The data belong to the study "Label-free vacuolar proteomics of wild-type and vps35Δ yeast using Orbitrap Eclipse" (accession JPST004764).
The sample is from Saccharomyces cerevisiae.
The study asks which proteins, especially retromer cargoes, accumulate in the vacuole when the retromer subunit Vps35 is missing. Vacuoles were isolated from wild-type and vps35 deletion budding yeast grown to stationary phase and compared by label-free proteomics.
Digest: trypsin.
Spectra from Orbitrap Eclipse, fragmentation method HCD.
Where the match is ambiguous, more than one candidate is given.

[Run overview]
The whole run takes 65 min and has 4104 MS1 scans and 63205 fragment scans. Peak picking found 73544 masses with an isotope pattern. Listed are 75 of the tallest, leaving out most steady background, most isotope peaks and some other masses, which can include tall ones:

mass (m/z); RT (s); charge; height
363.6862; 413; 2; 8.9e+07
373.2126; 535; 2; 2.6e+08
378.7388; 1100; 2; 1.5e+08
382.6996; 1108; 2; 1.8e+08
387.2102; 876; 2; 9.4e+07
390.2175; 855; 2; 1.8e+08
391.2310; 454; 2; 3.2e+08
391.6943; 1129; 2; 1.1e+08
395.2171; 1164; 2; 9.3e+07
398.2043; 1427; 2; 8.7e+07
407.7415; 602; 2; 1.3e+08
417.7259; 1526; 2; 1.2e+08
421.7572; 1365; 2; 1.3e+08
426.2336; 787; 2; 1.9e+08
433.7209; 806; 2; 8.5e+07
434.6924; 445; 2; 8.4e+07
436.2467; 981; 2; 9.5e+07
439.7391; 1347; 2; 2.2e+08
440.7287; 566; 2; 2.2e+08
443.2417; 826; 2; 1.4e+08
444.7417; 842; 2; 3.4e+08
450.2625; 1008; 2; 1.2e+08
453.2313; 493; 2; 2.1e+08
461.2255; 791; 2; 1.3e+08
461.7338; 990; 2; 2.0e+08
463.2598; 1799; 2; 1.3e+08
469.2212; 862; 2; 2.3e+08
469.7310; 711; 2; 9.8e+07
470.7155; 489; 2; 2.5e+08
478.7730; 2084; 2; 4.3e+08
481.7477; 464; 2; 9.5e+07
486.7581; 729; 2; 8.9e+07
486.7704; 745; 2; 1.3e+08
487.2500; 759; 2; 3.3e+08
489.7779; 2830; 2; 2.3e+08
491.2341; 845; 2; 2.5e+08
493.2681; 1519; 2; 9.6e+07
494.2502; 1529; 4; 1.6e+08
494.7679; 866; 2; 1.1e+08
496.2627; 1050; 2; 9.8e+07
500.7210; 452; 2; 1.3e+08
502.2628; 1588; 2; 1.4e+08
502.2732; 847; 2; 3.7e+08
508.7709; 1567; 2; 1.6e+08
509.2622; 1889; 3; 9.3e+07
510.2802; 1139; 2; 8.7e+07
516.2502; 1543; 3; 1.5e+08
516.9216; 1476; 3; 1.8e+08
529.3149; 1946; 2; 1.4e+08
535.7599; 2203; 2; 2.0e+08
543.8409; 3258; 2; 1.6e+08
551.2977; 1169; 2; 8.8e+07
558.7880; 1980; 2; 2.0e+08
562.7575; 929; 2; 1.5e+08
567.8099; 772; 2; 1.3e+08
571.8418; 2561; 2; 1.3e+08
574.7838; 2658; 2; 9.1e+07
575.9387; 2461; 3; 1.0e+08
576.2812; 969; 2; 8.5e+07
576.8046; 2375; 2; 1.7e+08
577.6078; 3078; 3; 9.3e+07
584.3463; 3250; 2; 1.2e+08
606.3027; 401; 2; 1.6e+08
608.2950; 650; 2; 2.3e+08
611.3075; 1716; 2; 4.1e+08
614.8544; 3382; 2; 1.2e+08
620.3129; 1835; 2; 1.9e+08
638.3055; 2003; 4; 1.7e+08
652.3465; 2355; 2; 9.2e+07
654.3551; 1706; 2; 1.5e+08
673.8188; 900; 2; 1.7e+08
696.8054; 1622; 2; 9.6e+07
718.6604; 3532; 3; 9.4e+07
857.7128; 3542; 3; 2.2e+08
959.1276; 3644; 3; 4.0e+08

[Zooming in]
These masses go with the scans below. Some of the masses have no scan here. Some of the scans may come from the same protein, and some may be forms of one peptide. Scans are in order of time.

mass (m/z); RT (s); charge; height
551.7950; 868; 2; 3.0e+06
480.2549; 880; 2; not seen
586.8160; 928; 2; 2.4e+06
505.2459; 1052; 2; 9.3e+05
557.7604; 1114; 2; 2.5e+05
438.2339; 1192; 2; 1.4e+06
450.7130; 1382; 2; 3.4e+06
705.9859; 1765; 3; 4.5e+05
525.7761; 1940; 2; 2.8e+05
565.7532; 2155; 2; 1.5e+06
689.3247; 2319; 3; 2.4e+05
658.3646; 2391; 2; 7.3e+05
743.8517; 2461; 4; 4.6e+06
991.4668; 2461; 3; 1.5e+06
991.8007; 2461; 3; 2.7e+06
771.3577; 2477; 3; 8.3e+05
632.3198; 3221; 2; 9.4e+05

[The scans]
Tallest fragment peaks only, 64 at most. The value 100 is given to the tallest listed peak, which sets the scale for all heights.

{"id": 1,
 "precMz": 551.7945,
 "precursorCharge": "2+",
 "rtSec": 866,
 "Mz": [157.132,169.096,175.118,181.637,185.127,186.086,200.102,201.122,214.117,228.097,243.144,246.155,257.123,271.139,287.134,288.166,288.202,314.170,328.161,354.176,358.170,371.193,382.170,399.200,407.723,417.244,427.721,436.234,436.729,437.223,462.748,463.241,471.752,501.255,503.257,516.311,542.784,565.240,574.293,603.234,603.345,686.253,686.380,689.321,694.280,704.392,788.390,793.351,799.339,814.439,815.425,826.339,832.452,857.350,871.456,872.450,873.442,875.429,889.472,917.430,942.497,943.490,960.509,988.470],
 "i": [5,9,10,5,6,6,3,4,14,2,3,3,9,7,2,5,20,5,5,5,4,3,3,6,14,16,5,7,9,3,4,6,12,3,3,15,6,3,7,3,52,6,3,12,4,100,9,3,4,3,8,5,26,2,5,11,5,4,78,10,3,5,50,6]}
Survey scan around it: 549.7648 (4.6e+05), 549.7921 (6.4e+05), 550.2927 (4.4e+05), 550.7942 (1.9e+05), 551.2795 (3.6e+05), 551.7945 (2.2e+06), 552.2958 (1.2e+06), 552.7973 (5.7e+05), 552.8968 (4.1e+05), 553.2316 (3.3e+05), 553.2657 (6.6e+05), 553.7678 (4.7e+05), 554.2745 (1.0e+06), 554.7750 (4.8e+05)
Peaks accounted for: y1 +R at 175.118; y2 +I at 288.202; y3 +E at 417.244; y4 +V at 516.311; y5 +S at 603.345; y6 +T at 704.392; y7 +Q at 832.452; y8 +G at 889.472; y9 +A at 960.509; b3 +AAA at 214.117; b4 +G at 271.139; b5 +Q at 399.200; y6-H2O at 686.380; y7-H2O at 814.439; y7-NH3 at 815.425; y7-H2O^2+ at 407.723; y8-H2O at 871.456; y8-NH3 at 872.450; y8-H2O^2+ at 436.234; y8-NH3^2+ at 436.729; y9-H2O at 942.497; y9-NH3 at 943.490; y9-H2O^2+ at 471.752; b5-NH3 at 382.170; a4 at 243.144; parent-H2O^2+ at 542.784; internal-GQ at 186.086; internal-AAG at 200.102; internal-AGQ at 257.123; internal-GQT at 287.134; internal-AAGQ at 328.161; internal-AGQT at 358.170
Best match: AAAGQTSVEIR (confidence 99%)
From: Import motor subunit, mitochondrial (SSC1, P0CS90)

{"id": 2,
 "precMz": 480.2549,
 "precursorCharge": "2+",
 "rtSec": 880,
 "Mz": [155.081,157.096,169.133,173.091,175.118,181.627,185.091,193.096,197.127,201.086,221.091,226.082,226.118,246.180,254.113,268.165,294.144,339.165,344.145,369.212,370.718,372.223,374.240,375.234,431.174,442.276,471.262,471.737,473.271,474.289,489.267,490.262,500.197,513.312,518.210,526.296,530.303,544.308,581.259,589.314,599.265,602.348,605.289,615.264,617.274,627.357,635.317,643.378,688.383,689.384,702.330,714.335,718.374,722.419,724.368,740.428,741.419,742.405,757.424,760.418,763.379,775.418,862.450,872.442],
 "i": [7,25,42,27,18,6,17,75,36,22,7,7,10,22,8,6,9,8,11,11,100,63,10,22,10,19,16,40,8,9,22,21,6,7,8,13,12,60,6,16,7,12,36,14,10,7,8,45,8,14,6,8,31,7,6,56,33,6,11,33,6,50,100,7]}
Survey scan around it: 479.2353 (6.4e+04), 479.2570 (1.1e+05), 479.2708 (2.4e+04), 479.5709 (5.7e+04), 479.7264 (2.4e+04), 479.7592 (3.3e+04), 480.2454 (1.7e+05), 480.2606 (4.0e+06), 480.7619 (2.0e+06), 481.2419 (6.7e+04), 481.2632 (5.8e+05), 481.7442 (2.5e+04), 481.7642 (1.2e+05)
Peaks accounted for: y2 +VK at 246.180; y4 +EV at 474.289; y5 +D at 589.314; y6 +V at 688.383; y7 +S at 775.418; y8 +S at 862.450; b2 +PS at 185.091; b6 at 615.264; b7 +V at 714.335; b3-H2O at 254.113; a2 at 157.096; parent-NH3^2+ at 471.737; internal-VDE at 344.145; internal-SVDE at 431.174
Best match: PSSVDEVVK (confidence 99%)
From: Nuclear polyadenylated RNA-binding protein 4 (HRP1, Q99383)

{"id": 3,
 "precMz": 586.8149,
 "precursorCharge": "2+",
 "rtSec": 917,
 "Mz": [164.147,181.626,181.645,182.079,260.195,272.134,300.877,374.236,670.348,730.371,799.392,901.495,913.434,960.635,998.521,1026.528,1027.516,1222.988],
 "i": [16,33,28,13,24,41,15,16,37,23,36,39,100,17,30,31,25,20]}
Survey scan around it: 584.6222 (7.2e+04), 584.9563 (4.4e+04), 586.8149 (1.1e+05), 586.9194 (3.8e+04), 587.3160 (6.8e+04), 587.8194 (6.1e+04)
Peaks accounted for: y2 +IK at 260.195; y3 +N at 374.236; y8 at 901.495; b2 +RD at 272.134; b6 at 670.348; b7 +E at 799.392; b8 +N at 913.434
Best match: RDPTSIENIK (confidence 99%)
From: Protein TED1 (TED1, P40533)

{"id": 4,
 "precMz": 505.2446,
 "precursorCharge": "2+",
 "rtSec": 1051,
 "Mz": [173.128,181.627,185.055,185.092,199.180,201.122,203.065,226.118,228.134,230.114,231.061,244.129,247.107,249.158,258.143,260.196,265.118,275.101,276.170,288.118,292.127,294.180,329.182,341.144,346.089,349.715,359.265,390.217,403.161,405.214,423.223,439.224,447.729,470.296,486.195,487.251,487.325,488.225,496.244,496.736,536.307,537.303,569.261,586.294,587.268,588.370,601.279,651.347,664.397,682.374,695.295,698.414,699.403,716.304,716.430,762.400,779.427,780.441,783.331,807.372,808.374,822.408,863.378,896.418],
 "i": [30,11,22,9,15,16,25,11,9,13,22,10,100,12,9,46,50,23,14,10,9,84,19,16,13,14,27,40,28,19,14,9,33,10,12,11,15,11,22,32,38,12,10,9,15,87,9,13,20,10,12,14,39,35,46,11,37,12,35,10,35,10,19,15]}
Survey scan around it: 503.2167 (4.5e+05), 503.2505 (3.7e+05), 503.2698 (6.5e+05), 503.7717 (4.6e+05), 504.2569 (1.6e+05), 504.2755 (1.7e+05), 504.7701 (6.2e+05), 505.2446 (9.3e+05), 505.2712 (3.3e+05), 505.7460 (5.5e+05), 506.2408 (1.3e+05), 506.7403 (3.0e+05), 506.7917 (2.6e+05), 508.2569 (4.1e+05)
Peaks accounted for: y2 +FK at 294.180; y3 +E at 423.223; y4 +L at 536.307; y5 +K at 664.397; y6 +D at 779.427; y6^2+ at 390.217; y7^2+ +D at 447.729; b2 +DD at 231.061; b3 +D at 346.089; b5 +KL at 587.268; b6 +E at 716.304; b7 +F at 863.378; y2-H2O at 276.170; y3-H2O at 405.214; y6-NH3 at 762.400; y7-NH3^2+ at 439.224; b5-H2O at 569.261; a2 at 203.065; parent-H2O^2+ at 496.244; parent-NH3^2+ at 496.736
Best match: DDDKLEFK (confidence 99%)
From: Probable ERAD-associated E3 ubiquitin-protein ligase ASI1 (ASI3, P53983)

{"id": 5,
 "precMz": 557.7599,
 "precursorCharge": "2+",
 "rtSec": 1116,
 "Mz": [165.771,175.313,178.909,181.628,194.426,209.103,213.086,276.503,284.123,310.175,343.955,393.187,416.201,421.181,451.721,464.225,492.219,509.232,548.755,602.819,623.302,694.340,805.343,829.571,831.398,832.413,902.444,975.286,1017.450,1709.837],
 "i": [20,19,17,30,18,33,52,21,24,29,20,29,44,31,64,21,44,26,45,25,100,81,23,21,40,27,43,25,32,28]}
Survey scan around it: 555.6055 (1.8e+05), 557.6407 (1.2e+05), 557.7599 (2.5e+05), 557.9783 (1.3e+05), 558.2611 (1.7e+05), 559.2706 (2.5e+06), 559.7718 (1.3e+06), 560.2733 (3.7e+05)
Peaks accounted for: y2 +YK at 310.175; y5 +PES at 623.302; y6 +A at 694.340; y7 +H at 831.398; y7^2+ at 416.201; y8 +A at 902.444; y8^2+ at 451.721; y9 +D at 1017.450; y9^2+ at 509.232; b2 +PD at 213.086; b3 +A at 284.123; b4 +H at 421.181; b5 +A at 492.219; b8 +PES at 805.343; a4 at 393.187; a5 at 464.225; parent-H2O^2+ at 548.755; internal-AH at 209.103
Best match: PDAHAPESYK (confidence 99%)
From: Protein TED1 (TED1, P40533)

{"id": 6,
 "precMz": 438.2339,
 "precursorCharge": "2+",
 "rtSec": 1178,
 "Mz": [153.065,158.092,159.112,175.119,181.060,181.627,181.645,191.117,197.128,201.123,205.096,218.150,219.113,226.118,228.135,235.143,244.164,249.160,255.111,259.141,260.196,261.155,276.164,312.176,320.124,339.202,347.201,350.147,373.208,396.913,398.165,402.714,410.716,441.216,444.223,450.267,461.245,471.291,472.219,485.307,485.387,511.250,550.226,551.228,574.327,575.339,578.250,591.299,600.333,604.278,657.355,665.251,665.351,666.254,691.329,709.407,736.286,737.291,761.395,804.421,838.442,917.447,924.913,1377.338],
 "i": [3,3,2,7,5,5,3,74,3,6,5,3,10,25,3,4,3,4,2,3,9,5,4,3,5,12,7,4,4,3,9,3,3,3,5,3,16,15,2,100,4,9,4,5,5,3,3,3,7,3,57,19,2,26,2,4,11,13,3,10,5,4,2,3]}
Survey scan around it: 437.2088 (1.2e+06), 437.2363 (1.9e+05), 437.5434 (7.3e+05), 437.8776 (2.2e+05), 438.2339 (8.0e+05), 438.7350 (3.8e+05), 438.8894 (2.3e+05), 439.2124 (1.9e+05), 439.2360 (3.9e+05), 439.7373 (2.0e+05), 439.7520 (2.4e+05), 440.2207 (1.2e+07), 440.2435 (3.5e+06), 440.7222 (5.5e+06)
Peaks accounted for: y2 +IK at 260.196; y4 +PQ at 485.307; y5 +D at 600.333; y6 +G at 657.355; y7 +F at 804.421; y7^2+ at 402.714; b2 +AF at 219.113; a2 at 191.117; internal-FG at 205.096; internal-PQ at 226.118; internal-FGD at 320.124; internal-PQI at 339.202; internal-GDPQ at 398.165
Best match: AFGDPQIK (confidence 99%)
From: Protein TED1 (TED1, P40533)

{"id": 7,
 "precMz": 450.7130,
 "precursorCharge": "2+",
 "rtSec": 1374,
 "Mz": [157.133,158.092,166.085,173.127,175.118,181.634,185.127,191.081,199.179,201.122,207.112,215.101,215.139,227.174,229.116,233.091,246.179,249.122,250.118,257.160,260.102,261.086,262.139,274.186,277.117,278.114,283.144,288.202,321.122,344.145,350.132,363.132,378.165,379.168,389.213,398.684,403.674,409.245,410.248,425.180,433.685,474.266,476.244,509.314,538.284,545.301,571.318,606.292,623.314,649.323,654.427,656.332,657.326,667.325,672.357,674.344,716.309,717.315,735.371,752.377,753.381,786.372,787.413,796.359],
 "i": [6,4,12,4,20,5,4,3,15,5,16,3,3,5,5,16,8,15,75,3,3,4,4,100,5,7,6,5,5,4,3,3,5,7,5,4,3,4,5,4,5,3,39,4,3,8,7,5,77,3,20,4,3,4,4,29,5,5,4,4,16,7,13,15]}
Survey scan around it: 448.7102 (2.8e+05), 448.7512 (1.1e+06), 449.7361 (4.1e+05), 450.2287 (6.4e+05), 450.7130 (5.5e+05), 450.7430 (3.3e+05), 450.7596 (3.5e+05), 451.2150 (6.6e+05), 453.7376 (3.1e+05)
Peaks accounted for: y1 +R at 175.118; y2 +V at 274.186; y3 +D at 389.213; y4 +S at 476.244; y5 +F at 623.314; y6 +Y at 786.372; b2 +NY at 278.114; b3 +F at 425.180; y1-NH3 at 158.092; y2-NH3 at 257.160; y5-NH3 at 606.292; b2-H2O at 260.102; b2-NH3 at 261.086; a2 at 250.118; internal-DV at 215.101; internal-FSD at 350.132
Best match: NYFSDVR (confidence 99%)
From: Protein TED1 (TED1, P40533)

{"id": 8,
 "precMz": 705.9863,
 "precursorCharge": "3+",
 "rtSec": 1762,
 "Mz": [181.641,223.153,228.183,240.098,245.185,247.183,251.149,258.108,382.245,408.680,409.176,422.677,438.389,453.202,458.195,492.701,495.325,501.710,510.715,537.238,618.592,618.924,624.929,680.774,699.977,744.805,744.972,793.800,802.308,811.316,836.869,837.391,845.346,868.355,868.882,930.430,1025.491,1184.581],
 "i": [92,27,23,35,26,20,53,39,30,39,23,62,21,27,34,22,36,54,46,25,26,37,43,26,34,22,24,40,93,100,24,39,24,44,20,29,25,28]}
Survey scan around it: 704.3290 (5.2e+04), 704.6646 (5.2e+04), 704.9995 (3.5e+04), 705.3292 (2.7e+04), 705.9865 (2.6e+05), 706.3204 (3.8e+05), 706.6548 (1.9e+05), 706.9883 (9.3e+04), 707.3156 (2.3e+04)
Peaks accounted for: y2 +IL at 245.185; y3 +H at 382.245; y4 +I at 495.325; y9 at 1025.491; b2 +EQ at 258.108; b9^2+ at 510.715; b15^2+ at 811.316; b2-H2O at 240.098; b7-NH3 at 845.346; b7-H2O^2+ at 422.677; b8-H2O^2+ at 458.195; b9-H2O^2+ at 501.710; b10-H2O^2+ at 537.238; b13-NH3^2+ at 680.774; b14-H2O^2+ at 744.805; b15-H2O^2+ at 802.308; parent-H2O^3+ at 699.977; internal-IH-CO at 223.153; internal-IH at 251.149
Best match: EQWHGSHASAGNDEDIHIL (confidence 90%)
From: Protein TED1 (TED1, P40533)

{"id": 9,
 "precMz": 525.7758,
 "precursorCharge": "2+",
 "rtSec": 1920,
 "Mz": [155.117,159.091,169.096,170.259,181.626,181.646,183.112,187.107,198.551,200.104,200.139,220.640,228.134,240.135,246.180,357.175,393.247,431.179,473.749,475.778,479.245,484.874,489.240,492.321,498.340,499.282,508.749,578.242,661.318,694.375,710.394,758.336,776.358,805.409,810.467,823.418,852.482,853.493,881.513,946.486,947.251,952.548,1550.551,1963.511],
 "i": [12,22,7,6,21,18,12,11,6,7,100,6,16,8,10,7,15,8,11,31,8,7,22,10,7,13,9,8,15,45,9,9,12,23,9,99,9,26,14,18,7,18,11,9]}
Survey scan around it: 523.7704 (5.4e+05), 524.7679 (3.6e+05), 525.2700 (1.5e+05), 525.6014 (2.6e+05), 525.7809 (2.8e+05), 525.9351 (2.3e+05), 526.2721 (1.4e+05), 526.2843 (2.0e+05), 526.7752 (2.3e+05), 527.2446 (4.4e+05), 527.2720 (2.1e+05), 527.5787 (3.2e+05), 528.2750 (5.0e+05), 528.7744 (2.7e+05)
Peaks accounted for: y2 +VK at 246.180; y3 +F at 393.247; y4 +V at 492.321; y6 +SD at 694.375; y7 +E at 823.418; b2 +NI at 228.134; b3 +E at 357.175; y7-H2O at 805.409; a2 at 200.139; internal-ESDV at 431.179
Best match: NIESDVFVK (confidence 99%)
From: Protein TED1 (TED1, P40533)

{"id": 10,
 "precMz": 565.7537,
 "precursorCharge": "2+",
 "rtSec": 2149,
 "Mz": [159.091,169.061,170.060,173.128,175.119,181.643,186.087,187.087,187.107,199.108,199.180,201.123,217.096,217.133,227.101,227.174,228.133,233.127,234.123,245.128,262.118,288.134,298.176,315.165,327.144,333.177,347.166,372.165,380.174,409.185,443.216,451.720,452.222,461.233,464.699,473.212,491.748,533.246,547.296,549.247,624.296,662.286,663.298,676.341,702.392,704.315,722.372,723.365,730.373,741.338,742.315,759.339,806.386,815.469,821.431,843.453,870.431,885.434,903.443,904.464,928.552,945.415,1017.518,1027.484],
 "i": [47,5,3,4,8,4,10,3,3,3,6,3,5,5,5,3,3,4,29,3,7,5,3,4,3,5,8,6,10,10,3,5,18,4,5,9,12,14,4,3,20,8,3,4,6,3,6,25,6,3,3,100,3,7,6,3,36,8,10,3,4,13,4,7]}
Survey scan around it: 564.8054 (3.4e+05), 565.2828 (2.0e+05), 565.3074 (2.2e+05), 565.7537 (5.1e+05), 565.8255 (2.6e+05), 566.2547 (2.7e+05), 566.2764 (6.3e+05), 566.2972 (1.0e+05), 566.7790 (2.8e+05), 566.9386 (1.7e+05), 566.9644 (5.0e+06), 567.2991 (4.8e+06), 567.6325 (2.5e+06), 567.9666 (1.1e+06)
Peaks accounted for: y1 +R at 175.119; y3 +GD at 347.166; y4 +W at 533.246; y5 +E at 662.286; y6 +P at 759.339; y6^2+ at 380.174; y7 +W at 945.415; y7^2+ at 473.212; b2 +AN at 186.087; b3 +W at 372.165; y6-NH3 at 742.315; y7-NH3^2+ at 464.699; b2-NH3 at 169.061; internal-PE-CO at 199.108; internal-PE at 227.101; immonium W at 159.091
Best match: ANWPEWGDR (confidence 99%)
From: Protein TED1 (TED1, P40533)

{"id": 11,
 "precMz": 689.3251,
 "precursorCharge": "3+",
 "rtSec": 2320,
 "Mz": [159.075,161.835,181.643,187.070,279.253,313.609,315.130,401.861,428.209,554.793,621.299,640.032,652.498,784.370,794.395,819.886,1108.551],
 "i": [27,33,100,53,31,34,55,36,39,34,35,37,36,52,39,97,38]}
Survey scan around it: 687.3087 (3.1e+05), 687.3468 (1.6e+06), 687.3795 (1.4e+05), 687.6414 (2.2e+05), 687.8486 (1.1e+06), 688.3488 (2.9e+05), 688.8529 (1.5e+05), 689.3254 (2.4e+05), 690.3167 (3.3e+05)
Peaks accounted for: y6 at 794.395; y9 +NSL at 1108.551; y9^2+ at 554.793; y13^2+ at 784.370; y14^2+ +A at 819.886; b2 +AD at 187.070; b3 +Q at 315.130; b4 +L at 428.209; a2 at 159.075
Best match: ADQLANDTENSLK[+57.0215]EFEGK (confidence 35%); or none of these (confidence 65%)
From: Import motor subunit, mitochondrial (SSC1, P0CS90) (or a close relative), if the peptide is right

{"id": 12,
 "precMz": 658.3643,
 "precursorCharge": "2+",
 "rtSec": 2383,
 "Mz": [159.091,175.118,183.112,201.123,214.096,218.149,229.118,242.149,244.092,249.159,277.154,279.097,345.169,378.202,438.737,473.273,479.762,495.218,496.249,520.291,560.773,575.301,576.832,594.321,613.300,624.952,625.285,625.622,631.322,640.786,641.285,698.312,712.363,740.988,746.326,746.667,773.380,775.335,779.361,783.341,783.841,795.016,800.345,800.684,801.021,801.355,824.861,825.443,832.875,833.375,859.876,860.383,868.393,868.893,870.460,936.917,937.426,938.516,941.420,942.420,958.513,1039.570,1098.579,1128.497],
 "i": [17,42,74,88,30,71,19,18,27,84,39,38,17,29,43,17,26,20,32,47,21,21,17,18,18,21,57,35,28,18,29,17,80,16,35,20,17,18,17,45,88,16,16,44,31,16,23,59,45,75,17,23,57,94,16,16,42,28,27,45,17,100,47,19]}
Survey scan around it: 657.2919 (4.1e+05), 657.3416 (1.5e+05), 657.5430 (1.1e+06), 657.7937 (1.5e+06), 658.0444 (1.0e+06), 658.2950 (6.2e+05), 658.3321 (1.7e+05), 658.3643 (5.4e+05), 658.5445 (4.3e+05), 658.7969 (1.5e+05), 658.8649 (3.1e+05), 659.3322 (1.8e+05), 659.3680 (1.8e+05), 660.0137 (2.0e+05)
Peaks accounted for: y2 +AK at 218.149; y5 +EID at 575.301; y6 +H at 712.363; y7 +L at 825.443; y9 +TL at 1039.570; y9^2+ at 520.291; y10^2+ +L at 576.832; b2 +YL at 277.154; b3 +T at 378.202; b9 at 1098.579; y2-NH3 at 201.123; b4-H2O at 473.273; a2 at 249.159; internal-HEID at 495.218
Best match: YLTLLHEIDAK (confidence 99%)
From: Transcriptional regulatory protein PHO23 (PHO23, P50947)

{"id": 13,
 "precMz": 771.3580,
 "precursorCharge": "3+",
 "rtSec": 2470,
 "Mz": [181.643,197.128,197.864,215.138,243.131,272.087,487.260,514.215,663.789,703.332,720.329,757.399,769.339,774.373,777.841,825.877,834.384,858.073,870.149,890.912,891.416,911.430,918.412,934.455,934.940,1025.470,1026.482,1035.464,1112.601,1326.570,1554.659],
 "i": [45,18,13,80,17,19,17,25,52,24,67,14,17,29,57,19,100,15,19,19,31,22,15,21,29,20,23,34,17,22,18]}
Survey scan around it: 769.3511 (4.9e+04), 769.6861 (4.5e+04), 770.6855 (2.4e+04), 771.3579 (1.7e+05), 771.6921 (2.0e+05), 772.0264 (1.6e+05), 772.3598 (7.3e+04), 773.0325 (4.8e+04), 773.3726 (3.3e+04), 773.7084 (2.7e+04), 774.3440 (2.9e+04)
Peaks accounted for: no ion series assigned
Best match: none found

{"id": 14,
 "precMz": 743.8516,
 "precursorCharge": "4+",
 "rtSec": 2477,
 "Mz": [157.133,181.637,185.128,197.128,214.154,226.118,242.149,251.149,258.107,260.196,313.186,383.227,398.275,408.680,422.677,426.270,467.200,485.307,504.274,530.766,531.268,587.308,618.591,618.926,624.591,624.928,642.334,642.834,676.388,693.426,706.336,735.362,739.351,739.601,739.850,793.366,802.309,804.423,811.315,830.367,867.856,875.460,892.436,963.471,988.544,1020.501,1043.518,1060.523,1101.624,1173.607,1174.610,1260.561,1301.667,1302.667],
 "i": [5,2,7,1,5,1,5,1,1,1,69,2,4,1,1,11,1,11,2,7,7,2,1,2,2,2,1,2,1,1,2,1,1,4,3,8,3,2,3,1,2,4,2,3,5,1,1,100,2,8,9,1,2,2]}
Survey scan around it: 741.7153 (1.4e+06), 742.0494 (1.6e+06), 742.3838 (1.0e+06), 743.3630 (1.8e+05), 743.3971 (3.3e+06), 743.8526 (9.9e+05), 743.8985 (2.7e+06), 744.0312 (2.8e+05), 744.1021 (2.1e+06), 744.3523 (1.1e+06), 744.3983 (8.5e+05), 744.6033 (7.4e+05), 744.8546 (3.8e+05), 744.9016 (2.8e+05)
Against scan 8, the neutral mass is about 856.44 Da heavier. Recurring here: that scan's b2 and b15^2+. Shifted by that mass: that scan's y2 to 1101.624 (y10 here).
Peaks accounted for: y2 +IK at 260.196; y4 +PQ at 485.307; y7 +FGD at 804.423; y8 +A at 875.460; y9 +L at 988.544; y10 +I at 1101.624; y12^2+ +IH at 676.388; y19^2+ at 1020.501; b2 +EQ at 258.107; b8^2+ at 467.200; b15^2+ at 811.315; b16^2+ +I at 867.856; b17^3+ +H at 624.591; b7-H2O^2+ at 422.677; b15-H2O^2+ at 802.309; parent-H2O^4+ at 739.351; parent-NH3^4+ at 739.601; b17^3+ M+1 at 624.928; parent-NH3^4+ M+1 at 739.850
Best match: EQWHGSHASAGNDEDIHILAFGDPQIK (confidence 90%)
From: Protein TED1 (TED1, P40533)

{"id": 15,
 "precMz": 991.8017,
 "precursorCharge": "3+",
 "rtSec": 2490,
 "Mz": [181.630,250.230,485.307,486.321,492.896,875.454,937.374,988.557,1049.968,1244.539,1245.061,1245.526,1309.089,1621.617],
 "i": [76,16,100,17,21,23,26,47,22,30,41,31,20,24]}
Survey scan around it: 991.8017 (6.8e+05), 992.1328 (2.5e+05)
Peaks accounted for: y4 at 485.307; y8 at 875.454; y9 +L at 988.557; b15 at 1621.617; b23^2+ at 1244.539
Best match: EQWHGSHASAGNDEDIHILAFGDPQIK as its M+1 isotope (confidence 60%); or none of these (confidence 40%)
From: Protein TED1 (TED1, P40533), if the peptide is right

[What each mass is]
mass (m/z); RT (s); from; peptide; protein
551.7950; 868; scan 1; AAAGQTSVEIR; SSC1
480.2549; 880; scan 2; PSSVDEVVK; HRP1
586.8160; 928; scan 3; RDPTSIENIK; TED1
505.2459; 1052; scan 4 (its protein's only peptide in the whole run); DDDKLEFK; ASI3 (rests on one peptide)
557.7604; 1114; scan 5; PDAHAPESYK; TED1
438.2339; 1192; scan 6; AFGDPQIK; TED1
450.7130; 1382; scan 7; NYFSDVR; TED1
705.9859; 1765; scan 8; EQWHGSHASAGNDEDIHIL; TED1
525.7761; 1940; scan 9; NIESDVFVK; TED1
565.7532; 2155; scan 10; ANWPEWGDR; TED1
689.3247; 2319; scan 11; ADQLANDTENSLK[+57.0215]EFEGK (only a guess); SSC1 (or a close relative), if the peptide is right
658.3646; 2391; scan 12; YLTLLHEIDAK; PHO23
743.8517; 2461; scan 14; EQWHGSHASAGNDEDIHILAFGDPQIK; TED1
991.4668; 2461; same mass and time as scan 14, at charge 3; EQWHGSHASAGNDEDIHILAFGDPQIK; TED1
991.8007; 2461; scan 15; EQWHGSHASAGNDEDIHILAFGDPQIK as its M+1 isotope (uncertain); TED1, if the peptide is right
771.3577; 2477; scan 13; unknown; -
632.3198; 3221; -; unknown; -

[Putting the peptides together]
- Scans 3, 5, 6, 7, 8, 9, 10 and 14: 8 peptides of Protein TED1 (TED1, P40533). These scans cover residues 58-91, 159-168, 180-188, 335-344 and 401-409 of its 473 residues. Scan 15 may belong here too.